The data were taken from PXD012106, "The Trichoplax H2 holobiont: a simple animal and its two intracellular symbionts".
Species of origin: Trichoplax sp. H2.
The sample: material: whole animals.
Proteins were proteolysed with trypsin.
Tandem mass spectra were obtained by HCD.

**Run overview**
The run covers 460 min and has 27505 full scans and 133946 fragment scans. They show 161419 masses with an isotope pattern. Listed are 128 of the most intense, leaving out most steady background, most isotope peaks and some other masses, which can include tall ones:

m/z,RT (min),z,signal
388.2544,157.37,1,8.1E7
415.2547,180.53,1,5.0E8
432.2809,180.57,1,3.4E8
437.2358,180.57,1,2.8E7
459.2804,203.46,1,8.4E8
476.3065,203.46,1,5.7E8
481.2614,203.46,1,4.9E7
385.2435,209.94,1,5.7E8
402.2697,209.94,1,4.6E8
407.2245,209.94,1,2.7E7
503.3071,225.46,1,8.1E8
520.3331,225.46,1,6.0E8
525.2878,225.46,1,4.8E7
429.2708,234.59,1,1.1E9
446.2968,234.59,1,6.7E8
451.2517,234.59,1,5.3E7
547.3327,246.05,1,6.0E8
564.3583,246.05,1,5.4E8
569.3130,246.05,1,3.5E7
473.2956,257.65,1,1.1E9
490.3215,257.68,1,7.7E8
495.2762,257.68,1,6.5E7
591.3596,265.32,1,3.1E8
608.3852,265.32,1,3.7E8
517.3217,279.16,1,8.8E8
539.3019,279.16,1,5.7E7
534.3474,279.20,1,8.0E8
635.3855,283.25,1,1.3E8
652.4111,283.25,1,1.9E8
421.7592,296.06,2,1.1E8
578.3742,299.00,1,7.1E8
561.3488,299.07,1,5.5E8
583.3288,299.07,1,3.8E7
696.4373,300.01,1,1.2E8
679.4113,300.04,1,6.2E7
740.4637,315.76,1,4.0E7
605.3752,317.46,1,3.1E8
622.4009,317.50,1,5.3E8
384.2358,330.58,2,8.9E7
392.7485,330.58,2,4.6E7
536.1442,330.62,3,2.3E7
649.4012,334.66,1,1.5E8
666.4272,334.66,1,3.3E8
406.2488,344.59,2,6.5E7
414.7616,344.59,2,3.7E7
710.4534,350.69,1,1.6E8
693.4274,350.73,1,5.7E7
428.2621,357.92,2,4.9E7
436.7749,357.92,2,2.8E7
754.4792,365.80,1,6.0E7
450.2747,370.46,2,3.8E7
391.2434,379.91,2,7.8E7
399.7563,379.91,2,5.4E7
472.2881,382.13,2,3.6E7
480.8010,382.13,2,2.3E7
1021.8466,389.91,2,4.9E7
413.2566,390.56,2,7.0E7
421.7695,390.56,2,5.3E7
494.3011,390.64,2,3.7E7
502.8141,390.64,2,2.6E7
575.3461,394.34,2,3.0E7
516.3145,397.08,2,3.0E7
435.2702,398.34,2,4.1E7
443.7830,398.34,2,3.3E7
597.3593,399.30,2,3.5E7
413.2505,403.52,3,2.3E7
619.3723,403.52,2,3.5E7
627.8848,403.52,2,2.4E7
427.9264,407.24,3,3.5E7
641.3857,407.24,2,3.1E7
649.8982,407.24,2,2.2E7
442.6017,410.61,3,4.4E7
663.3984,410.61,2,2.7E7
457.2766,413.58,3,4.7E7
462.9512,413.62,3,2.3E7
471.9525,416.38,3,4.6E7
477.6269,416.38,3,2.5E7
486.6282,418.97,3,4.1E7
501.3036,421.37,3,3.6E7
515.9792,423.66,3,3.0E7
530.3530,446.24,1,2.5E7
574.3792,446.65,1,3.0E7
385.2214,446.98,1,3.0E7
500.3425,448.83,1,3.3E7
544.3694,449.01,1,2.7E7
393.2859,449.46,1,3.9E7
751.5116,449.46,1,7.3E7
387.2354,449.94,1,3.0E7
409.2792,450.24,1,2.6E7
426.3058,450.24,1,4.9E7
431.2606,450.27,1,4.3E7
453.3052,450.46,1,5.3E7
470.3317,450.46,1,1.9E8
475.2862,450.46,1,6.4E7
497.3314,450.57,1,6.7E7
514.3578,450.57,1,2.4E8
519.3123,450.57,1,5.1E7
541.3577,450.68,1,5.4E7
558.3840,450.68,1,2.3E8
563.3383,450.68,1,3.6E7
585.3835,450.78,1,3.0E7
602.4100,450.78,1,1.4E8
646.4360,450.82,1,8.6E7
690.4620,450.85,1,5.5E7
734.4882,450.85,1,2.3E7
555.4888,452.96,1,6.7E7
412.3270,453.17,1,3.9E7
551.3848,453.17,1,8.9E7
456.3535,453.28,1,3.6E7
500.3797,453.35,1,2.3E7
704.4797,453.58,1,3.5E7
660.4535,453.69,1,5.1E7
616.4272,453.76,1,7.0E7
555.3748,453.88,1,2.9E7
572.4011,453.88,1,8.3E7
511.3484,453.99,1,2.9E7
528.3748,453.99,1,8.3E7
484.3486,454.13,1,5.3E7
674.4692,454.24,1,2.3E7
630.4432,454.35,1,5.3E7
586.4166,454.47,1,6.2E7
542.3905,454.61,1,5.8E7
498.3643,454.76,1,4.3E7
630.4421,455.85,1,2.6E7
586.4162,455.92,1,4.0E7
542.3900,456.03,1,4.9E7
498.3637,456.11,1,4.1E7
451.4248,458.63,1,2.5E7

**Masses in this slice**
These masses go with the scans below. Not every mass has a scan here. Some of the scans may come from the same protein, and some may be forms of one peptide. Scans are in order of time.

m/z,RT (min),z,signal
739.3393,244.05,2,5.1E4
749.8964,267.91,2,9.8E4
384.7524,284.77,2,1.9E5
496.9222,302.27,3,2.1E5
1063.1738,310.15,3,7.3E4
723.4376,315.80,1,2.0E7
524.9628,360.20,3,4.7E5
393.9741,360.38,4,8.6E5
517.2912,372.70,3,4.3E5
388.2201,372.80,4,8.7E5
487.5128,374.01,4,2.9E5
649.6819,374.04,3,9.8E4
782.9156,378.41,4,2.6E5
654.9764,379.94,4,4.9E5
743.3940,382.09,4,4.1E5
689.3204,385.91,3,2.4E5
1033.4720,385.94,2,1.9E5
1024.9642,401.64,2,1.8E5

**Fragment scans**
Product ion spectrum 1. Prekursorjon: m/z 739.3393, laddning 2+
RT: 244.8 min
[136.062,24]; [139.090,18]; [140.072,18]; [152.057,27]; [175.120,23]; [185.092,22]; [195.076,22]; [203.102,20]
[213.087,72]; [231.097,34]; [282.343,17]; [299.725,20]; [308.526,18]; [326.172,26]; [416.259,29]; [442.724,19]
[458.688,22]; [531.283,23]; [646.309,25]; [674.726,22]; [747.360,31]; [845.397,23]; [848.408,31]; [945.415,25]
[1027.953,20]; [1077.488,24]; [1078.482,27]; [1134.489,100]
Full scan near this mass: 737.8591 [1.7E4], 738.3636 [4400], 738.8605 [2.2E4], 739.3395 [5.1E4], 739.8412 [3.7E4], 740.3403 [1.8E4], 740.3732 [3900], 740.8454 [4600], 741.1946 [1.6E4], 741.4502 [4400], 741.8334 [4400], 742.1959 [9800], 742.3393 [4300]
Assignment: ETLGDNTTDDQLR - 99%
Fragment ions: 175.120 y(1); 416.259 y(3); 531.283 y(4); 646.309 y(5); 747.360 y(6); 848.408 y(7); 1077.488 y(9); 1134.489 y(10); 231.097 b(2); 945.415 y(8)-NH3; 213.087 b(2)-H2O; 326.172 b(3)-H2O; 203.102 a(2); 1078.482 y(9) 13C

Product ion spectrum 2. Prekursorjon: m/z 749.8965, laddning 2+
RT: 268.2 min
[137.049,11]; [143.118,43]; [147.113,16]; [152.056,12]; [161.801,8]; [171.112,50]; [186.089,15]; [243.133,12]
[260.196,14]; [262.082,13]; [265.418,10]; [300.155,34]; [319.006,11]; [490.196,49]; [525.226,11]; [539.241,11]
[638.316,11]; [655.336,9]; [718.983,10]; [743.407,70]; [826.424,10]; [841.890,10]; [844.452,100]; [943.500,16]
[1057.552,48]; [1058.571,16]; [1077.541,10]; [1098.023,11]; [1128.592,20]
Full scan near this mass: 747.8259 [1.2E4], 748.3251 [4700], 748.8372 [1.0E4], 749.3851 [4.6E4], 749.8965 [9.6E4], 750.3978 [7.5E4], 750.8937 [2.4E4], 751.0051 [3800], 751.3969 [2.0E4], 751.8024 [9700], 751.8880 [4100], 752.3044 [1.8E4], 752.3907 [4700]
Assignment: GLEAANVTGPNGTAVK - 90%
Fragment ions: 147.113 y(1); 743.407 y(8); 844.452 y(9); 1057.552 y(11); 1128.592 y(12); 171.112 b(2); 300.155 b(3); 655.336 b(7); 539.241 b(6)-NH3; 638.316 b(7)-NH3; 143.118 a(2); 186.089 int. AN; 243.133 int. LE

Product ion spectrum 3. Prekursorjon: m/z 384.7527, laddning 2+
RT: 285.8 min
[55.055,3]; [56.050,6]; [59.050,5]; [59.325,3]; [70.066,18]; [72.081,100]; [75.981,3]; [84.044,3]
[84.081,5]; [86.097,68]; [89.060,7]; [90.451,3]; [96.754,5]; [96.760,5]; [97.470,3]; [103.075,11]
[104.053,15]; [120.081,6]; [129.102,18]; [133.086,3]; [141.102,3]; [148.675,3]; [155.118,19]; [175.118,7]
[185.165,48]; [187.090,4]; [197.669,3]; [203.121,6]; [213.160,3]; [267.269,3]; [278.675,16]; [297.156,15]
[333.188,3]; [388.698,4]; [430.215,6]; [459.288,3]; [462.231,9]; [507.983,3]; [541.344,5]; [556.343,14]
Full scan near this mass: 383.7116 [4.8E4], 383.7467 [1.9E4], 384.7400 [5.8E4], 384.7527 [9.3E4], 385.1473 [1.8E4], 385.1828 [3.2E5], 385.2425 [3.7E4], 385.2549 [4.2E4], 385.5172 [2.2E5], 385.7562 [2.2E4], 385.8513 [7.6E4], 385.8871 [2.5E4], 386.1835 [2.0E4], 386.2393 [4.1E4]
Assignment: VLPAQLK - 65%
Fragment ions: 459.288 y(4); 556.343 y(5); 278.675 y(5)^2; 213.160 b(2); 129.102 y(1)-H2O; 185.165 a(2); 297.156 int. PAQ; 70.066 immonium P; 72.081 immonium V; 84.044 immonium Q-NH3; 84.081 immonium K-NH3; 86.097 immonium L/I

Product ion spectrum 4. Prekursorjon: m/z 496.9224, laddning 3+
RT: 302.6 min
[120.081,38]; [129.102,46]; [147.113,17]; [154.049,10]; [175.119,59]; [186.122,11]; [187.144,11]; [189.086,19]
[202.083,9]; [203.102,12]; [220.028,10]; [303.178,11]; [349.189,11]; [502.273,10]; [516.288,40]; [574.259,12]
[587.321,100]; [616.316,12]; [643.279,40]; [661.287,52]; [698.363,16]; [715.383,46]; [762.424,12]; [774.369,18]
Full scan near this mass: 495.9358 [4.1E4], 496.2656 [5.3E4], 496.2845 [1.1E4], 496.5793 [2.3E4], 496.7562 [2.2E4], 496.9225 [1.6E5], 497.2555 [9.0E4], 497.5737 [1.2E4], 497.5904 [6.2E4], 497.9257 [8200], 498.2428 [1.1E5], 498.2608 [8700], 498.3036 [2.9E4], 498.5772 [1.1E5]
Assignment: NRSSESLQANVQR - 99%
Fragment ions: 175.119 y(1); 303.178 y(2); 516.288 y(4); 587.321 y(5); 715.383 y(6); 574.259 b(5); 661.287 b(6); 774.369 b(7); 698.363 y(6)-NH3; 643.279 b(6)-H2O

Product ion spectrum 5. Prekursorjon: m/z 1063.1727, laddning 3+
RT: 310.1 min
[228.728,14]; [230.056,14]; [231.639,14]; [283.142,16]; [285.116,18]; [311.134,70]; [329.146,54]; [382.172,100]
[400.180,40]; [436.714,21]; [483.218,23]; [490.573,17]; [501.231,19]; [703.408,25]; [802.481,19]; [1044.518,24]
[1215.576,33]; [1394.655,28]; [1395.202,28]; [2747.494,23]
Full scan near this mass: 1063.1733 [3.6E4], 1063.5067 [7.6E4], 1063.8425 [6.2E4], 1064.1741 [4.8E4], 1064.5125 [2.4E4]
Assignment: (ac)-ANTATEQNIDAGNGNDSNEGKELVANKVSGK - 60%
Fragment ions: 703.408 y(7); 802.481 y(8); 1044.518 y(21)^2; 1215.576 y(24)^2; 1394.655 y(27)^2; 329.146 b(3); 400.180 b(4); 501.231 b(5); 311.134 b(3)-H2O; 382.172 b(4)-H2O; 483.218 b(5)-H2O

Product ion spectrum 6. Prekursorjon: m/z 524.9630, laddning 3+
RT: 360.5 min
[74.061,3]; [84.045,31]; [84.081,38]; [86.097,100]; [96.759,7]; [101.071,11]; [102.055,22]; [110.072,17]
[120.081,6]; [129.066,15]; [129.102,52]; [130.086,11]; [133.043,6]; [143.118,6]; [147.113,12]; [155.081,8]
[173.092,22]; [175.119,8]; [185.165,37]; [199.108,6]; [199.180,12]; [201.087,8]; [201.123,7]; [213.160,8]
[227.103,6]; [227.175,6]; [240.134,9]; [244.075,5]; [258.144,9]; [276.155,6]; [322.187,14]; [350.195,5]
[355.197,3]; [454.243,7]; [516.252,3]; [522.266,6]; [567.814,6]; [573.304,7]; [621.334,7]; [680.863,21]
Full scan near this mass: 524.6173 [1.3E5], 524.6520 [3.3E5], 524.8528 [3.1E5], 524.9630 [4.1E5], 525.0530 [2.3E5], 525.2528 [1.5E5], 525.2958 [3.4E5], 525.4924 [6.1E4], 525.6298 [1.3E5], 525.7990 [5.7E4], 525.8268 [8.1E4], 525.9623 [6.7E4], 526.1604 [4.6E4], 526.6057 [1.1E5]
Assignment: LVPEKQKEVAEFR - 99%
Fragment ions: 175.119 y(1); 322.187 y(2); 522.266 y(4); 621.334 y(5); 567.814 y(9)^2; 680.863 y(11)^2; 454.243 y(11)^3; 213.160 b(2); 185.165 a(2); 355.197 int. PEK; 84.045 immonium E-H2O; 84.081 immonium K-NH3; 86.097 immonium L/I; 101.071 immonium Q; 102.055 immonium E; 120.081 immonium F

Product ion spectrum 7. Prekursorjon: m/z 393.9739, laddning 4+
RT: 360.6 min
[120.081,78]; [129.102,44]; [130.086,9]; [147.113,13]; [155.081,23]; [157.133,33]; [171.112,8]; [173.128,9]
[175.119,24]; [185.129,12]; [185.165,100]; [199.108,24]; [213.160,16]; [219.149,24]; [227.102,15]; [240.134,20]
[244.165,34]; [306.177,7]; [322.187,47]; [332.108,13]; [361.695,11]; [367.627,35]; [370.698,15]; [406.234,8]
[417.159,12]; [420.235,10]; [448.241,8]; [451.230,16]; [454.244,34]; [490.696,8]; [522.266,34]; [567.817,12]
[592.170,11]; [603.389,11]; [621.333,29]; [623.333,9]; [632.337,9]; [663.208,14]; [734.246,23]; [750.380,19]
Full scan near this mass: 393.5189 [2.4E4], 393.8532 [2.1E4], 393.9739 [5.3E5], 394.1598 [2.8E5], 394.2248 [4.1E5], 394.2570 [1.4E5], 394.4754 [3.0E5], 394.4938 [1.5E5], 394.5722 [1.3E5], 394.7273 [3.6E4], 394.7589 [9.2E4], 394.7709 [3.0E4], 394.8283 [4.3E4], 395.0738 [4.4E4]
Same neutral mass as scan 6, in a different charge state and at about the same time. The peaks in common include scan 6's b(2), y(1), y(2), y(4), y(5), y(9)^2 and y(11)^3.
Assignment: LVPEKQKEVAEFR - 99%
Fragment ions: 175.119 y(1); 322.187 y(2); 451.230 y(3); 522.266 y(4); 621.333 y(5); 750.380 y(6); 567.817 y(9)^2; 632.337 y(10)^2; 454.244 y(11)^3; 213.160 b(2); 623.333 y(10)-H2O^2; 185.165 a(2); 171.112 int. VA; 199.108 int. PE-CO; 227.102 int. PE; 120.081 immonium F

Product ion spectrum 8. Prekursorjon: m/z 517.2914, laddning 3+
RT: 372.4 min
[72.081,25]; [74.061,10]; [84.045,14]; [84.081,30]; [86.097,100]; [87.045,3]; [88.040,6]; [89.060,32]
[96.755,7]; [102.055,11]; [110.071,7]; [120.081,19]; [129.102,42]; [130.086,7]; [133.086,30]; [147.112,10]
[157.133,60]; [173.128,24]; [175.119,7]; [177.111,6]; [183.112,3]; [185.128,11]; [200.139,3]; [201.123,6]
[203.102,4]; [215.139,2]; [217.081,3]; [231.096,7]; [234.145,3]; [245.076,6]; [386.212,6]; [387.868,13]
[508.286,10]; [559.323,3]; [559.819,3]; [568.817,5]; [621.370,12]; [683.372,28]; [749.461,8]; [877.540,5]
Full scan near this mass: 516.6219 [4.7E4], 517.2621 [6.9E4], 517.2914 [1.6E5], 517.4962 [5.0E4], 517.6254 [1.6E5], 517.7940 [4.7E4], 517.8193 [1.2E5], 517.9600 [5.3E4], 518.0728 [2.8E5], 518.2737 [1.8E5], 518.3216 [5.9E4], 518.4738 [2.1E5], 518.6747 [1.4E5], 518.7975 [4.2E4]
Assignment: AITEEEKKISVFR - 90%
Fragment ions: 175.119 y(1); 508.286 y(4); 621.370 y(5); 749.461 y(6); 683.372 y(11)^2; 185.128 b(2); 559.323 y(9)-H2O^2; 157.133 a(2); 173.128 int. IS-CO; 183.112 int. IS-H2O; 201.123 int. IS; 203.102 int. TE-CO; 215.139 int. IT; 231.096 int. TE; 72.081 immonium V; 74.061 immonium T; 84.045 immonium E-H2O; 84.081 immonium K-NH3; 86.097 immonium L/I; 102.055 immonium E; 120.081 immonium F

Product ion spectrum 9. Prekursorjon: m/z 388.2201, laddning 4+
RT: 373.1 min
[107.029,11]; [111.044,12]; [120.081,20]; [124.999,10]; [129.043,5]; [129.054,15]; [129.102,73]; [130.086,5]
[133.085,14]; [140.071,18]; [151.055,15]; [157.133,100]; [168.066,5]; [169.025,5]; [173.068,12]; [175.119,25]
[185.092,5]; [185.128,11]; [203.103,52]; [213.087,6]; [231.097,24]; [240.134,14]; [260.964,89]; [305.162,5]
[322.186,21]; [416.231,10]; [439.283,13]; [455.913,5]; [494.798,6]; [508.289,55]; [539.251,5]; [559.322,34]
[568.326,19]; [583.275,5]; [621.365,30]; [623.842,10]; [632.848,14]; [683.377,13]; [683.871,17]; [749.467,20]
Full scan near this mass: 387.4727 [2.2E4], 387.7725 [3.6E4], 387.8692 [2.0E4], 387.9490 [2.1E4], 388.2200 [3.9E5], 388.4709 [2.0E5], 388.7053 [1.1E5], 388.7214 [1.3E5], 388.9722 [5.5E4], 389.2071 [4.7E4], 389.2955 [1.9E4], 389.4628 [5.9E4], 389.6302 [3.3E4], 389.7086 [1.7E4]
Same neutral mass as scan 8, in a different charge state. The peaks in common include that scan's b(2), y(1), y(4), y(5), y(6) and y(11)^2.
Assignment: AITEEEKKISVFR - 99%
Fragment ions: 175.119 y(1); 322.186 y(2); 508.289 y(4); 621.365 y(5); 749.467 y(6); 439.283 y(7)^2; 568.326 y(9)^2; 632.848 y(10)^2; 683.377 y(11)^2; 455.913 y(11)^3; 185.128 b(2); 305.162 y(2)-NH3; 494.798 y(8)-H2O^2; 559.322 y(9)-H2O^2; 623.842 y(10)-H2O^2; 157.133 a(2); 203.103 int. TE-CO; 213.087 int. TE-H2O; 231.097 int. TE; 120.081 immonium F

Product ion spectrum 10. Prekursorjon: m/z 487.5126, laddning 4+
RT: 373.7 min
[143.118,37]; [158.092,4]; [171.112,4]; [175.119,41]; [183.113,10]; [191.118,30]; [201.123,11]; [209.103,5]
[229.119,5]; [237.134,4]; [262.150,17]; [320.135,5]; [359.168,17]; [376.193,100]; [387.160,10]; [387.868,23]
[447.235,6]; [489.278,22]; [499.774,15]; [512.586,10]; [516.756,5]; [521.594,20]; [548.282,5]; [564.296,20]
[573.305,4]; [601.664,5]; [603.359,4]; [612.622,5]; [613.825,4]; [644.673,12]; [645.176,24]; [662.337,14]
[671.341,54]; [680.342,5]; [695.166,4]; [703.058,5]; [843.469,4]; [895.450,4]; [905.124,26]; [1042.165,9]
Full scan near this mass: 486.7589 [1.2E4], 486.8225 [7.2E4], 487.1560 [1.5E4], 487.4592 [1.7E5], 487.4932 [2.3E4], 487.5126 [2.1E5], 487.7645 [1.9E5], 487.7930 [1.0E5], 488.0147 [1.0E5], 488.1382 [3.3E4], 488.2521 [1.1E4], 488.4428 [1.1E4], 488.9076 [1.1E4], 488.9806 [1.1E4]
Assignment: EVVHTVTLHEVDVINSR - 90%
Fragment ions: 175.119 y(1); 262.150 y(2); 376.193 y(3); 489.278 y(4); 229.119 b(2); 573.305 b(10)^2; 680.342 b(12)^2; 158.092 y(1)-NH3; 359.168 y(3)-NH3; 447.235 b(4)-H2O; 548.282 b(5)-H2O; 499.774 b(9)-H2O^2; 564.296 b(10)-H2O^2; 613.825 b(11)-H2O^2; 671.341 b(12)-H2O^2; 201.123 a(2); 237.134 int. VH

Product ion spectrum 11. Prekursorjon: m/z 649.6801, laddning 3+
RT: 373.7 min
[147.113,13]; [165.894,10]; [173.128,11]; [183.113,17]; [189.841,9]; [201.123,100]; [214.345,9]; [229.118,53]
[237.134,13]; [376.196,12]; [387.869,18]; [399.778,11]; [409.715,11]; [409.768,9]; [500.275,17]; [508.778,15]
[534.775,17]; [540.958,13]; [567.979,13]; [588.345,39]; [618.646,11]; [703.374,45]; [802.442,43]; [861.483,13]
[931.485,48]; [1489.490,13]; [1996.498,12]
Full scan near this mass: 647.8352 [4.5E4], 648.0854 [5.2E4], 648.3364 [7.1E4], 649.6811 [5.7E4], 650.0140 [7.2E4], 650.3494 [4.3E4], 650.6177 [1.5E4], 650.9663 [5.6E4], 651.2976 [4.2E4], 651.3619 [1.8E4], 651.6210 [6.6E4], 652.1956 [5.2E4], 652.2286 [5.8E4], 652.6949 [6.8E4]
Assignment: EVVHTVTLHEVDVINSR - 90%
Fragment ions: 376.196 y(3); 588.345 y(5); 703.374 y(6); 802.442 y(7); 931.485 y(8); 534.775 y(9)^2; 229.118 b(2); 508.778 b(9)^2; 861.483 b(8)-H2O; 201.123 a(2); 237.134 int. VH

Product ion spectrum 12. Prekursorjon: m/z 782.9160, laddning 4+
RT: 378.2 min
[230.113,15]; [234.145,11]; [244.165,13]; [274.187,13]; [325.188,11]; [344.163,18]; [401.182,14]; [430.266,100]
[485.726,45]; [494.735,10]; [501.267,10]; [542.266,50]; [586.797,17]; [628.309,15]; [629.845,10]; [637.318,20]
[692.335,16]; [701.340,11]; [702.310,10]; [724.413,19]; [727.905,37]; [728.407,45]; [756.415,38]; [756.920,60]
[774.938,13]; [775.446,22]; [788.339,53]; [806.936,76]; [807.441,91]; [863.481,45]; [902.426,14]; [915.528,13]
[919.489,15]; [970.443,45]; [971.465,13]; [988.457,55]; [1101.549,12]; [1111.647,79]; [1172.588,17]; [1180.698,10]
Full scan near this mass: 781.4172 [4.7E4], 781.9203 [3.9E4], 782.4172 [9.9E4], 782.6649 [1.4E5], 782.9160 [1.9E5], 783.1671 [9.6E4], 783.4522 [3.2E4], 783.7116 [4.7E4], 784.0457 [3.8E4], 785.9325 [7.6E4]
Assignment: KGDSEAAELSLATQLTGPVM(ox)PVQQTKPVSK as its M+2 isotope - 90%
Fragment ions: 234.145 y(2); 430.266 y(4); 915.528 y(8); 1111.647 y(10); 629.845 y(11)^2; 727.905 y(13)^2; 756.415 y(14)^2; 806.936 y(15)^2; 863.481 y(16)^2; 788.339 b(8); 988.457 b(10); 494.735 b(10)^2; 1101.549 b(11); 1172.588 b(12); 586.797 b(12)^2; 637.318 b(13)^2; 701.340 b(14)^2; 724.413 y(14)-CH4SO^2; 774.938 y(15)-CH4SO^2; 970.443 b(10)-H2O; 485.726 b(10)-H2O^2; 542.266 b(11)-H2O^2; 628.309 b(13)-H2O^2; 692.335 b(14)-H2O^2; 230.113 int. TQ; 325.188 int. PVQ; 344.163 int. PVM(ox); 401.182 int. GPVM(ox); 728.407 y(13)^2 13C; 756.920 y(14)^2 13C; 775.446 y(15)-CH4SO^2 13C; 807.441 y(15)^2 13C

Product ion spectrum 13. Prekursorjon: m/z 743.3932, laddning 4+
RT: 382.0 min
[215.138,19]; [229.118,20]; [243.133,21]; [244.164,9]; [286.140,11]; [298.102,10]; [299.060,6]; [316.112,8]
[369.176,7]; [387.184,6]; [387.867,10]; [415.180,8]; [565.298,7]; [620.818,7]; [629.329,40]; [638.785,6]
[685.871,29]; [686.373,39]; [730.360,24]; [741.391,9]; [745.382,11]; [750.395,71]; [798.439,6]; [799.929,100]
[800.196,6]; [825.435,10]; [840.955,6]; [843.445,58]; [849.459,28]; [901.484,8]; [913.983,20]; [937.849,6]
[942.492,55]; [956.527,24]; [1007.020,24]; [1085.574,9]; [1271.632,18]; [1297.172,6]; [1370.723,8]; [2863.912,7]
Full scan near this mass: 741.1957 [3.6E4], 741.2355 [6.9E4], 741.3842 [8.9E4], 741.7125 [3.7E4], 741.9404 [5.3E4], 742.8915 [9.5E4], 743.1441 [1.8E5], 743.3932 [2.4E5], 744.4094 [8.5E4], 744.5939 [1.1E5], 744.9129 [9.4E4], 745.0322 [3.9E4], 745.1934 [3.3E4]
Assignment: IKEETEIIEGEVVEIQIDRPATGSGQK as its M+2 isotope - 98%
Fragment ions: 745.382 y(8); 901.484 y(9); 565.298 y(11)^2; 629.329 y(12)^2; 685.871 y(13)^2; 750.395 y(14)^2; 799.929 y(15)^2; 849.459 y(16)^2; 913.983 y(17)^2; 942.492 y(18)^2; 1007.020 y(19)^2; 730.360 b(6); 843.445 b(7); 956.527 b(8); 1085.574 b(9); 1271.632 b(11); 620.818 y(12)-NH3^2; 741.391 y(14)-H2O^2; 840.955 y(16)-NH3^2; 825.435 b(7)-H2O; 215.138 int. EI-CO; 229.118 int. EV; 243.133 int. EI; 286.140 int. GEV; 298.102 int. EGE-H2O; 316.112 int. EGE; 369.176 int. KEE-H2O; 387.184 int. KEE; 415.180 int. EGEV; 686.373 y(13)^2 13C

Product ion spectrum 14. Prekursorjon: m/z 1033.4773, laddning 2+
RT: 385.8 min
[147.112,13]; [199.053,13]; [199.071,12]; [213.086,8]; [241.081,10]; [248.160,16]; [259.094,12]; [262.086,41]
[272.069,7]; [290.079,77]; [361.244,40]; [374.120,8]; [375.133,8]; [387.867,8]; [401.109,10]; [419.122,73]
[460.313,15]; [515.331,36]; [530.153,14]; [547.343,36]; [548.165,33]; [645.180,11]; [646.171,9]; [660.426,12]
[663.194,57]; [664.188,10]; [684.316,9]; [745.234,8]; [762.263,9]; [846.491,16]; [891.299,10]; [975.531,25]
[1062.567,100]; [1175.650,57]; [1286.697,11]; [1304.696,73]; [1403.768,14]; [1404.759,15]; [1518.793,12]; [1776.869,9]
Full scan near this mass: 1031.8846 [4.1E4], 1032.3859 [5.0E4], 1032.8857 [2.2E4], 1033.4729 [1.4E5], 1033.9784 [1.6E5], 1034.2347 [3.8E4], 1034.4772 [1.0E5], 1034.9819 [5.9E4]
Assignment: C(cam)EEEDVEISEDALSVLTK - 99%
Fragment ions: 147.112 y(1); 248.160 y(2); 361.244 y(3); 460.313 y(4); 547.343 y(5); 660.426 y(6); 846.491 y(8); 975.531 y(9); 1062.567 y(10); 1175.650 y(11); 1304.696 y(12); 1403.768 y(13); 1518.793 y(14); 1776.869 y(16); 290.079 b(2); 419.122 b(3); 548.165 b(4); 663.194 b(5); 762.263 b(6); 891.299 b(7); 272.069 b(2)-H2O; 401.109 b(3)-H2O; 530.153 b(4)-H2O; 645.180 b(5)-H2O; 262.086 a(2); 241.081 int. EE-H2O; 259.094 int. EE; 374.120 int. EED; 1404.759 y(13) 13C

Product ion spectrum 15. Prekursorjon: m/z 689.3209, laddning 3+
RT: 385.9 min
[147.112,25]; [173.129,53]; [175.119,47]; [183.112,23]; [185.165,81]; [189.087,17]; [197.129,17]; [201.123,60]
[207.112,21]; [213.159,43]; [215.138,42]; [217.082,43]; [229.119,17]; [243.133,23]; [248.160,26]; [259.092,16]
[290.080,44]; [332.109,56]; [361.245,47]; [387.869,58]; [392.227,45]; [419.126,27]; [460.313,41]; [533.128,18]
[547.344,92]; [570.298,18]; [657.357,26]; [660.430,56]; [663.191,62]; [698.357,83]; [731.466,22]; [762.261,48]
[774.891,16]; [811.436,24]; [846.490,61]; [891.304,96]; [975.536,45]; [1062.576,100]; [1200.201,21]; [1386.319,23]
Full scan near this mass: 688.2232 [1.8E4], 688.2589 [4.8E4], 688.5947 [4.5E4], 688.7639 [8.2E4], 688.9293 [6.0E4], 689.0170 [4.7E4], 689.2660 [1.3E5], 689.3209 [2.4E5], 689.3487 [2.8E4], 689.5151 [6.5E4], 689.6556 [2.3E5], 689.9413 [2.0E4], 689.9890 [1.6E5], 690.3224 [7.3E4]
Same neutral mass as scan 14, at another charge and at about the same time. The peaks in common include that scan's y(2), y(3), y(4), y(5), y(6), y(8), y(9) and y(10).
Assignment: C(cam)EEEDVEISEDALSVLTK - 99%
Fragment ions: 147.112 y(1); 248.160 y(2); 361.245 y(3); 460.313 y(4); 547.344 y(5); 660.430 y(6); 731.466 y(7); 846.490 y(8); 975.536 y(9); 1062.576 y(10); 290.080 b(2); 419.126 b(3); 663.191 b(5); 762.261 b(6); 891.304 b(7); 173.129 int. IS-CO; 183.112 int. IS-H2O; 185.165 int. VL-CO; 189.087 int. SE-CO; 197.129 int. LT-H2O; 201.123 int. IS; 213.159 int. VL; 215.138 int. LT; 217.082 int. SE; 229.119 int. VE; 243.133 int. EI; 259.092 int. EE; 332.109 int. SED

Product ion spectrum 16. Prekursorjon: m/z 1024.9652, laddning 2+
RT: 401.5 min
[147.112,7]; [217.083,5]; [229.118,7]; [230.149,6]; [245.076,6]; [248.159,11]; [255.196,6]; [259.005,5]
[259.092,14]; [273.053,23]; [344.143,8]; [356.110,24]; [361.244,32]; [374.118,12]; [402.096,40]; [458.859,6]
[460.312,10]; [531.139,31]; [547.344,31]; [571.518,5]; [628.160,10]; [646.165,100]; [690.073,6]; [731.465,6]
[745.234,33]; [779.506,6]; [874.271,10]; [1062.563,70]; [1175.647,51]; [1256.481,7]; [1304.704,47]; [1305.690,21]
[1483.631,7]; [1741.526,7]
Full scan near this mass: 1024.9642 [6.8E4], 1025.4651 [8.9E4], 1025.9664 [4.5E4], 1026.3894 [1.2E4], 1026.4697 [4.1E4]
Against scan 14, this peptide measures about 17.02 Da lighter. Shared peaks include that scan's y(1), y(2), y(3), y(4), y(5), y(10), y(11) and y(12). Moved by the same mass: scan 14's b(2) to 273.053, b(3) to 402.096, b(4) to 531.139, b(5) to 646.165, b(6) to 745.234.
Assignment: C(pyrocam)EEEDVEISEDALSVLTK - 75%
Fragment ions: 147.112 y(1); 248.159 y(2); 361.244 y(3); 460.312 y(4); 547.344 y(5); 731.465 y(7); 1062.563 y(10); 1175.647 y(11); 1304.704 y(12); 273.053 b(2); 402.096 b(3); 531.139 b(4); 646.165 b(5); 745.234 b(6); 874.271 b(7); 230.149 y(2)-H2O; 628.160 b(5)-H2O; 217.083 int. SE; 229.118 int. VE; 245.076 int. ED; 259.092 int. EE; 344.143 int. EDV; 356.110 int. EED-H2O; 374.118 int. EED

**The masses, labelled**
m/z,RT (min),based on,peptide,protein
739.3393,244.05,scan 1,ETLGDNTTDDQLR,Citrate synthase (B3RR13)
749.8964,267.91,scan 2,GLEAANVTGPNGTAVK,CSD domain-containing protein (B3RZU4)
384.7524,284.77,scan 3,VLPAQLK (uncertain),"26S proteasome non-ATPase regulatory subunit 1 (B3S5N5), if the peptide is right"
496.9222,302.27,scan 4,NRSSESLQANVQR,60S ribosomal protein L13 (B3RIP5)
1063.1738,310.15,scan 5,(ac)-ANTATEQNIDAGNGNDSNEGKELVANKVSGK (uncertain),"CSD domain-containing protein (B3RZU4), if the peptide is right"
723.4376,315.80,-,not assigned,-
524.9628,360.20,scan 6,LVPEKQKEVAEFR,Citrate synthase (B3RR13)
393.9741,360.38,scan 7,LVPEKQKEVAEFR,Citrate synthase (B3RR13)
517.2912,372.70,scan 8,AITEEEKKISVFR,60S ribosomal protein L13 (B3RIP5)
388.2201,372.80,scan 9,AITEEEKKISVFR,60S ribosomal protein L13 (B3RIP5)
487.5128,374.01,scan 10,EVVHTVTLHEVDVINSR,RuvB-like helicase (B3RKS2)
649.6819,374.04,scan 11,EVVHTVTLHEVDVINSR,RuvB-like helicase (B3RKS2)
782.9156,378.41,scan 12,KGDSEAAELSLATQLTGPVM(ox)PVQQTKPVSK as its M+2 isotope,60S ribosomal protein L13 (B3RIP5)
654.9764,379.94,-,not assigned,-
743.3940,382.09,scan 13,IKEETEIIEGEVVEIQIDRPATGSGQK as its M+2 isotope,RuvB-like helicase (B3RKS2)
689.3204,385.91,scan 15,C(cam)EEEDVEISEDALSVLTK,RuvB-like helicase (B3RKS2)
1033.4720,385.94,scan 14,C(cam)EEEDVEISEDALSVLTK,RuvB-like helicase (B3RKS2)
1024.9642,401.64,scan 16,C(pyrocam)EEEDVEISEDALSVLTK (uncertain),"RuvB-like helicase (B3RKS2), if the peptide is right"

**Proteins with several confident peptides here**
- Scans 1, 6 and 7: 2 peptides of Citrate synthase (TRIADDRAFT_54073, B3RR13, Trichoplax adhaerens). These scans cover residues 58-70 and 334-346 of its 481 residues.
- Scans 4, 8, 9 and 12: 3 peptides of 60S ribosomal protein L13 (TRIADDRAFT_37040, B3RIP5, Trichoplax adhaerens). These scans cover residues 104-116, 136-165 and 168-180 of its 211 residues.
- Scans 10, 11, 13, 14 and 15: 3 peptides of RuvB-like helicase (TRIADDRAFT_36940, B3RKS2, Trichoplax adhaerens). These scans cover residues 132-158, 238-254 and 376-393 of its 476 residues. Scan 16 may belong here too.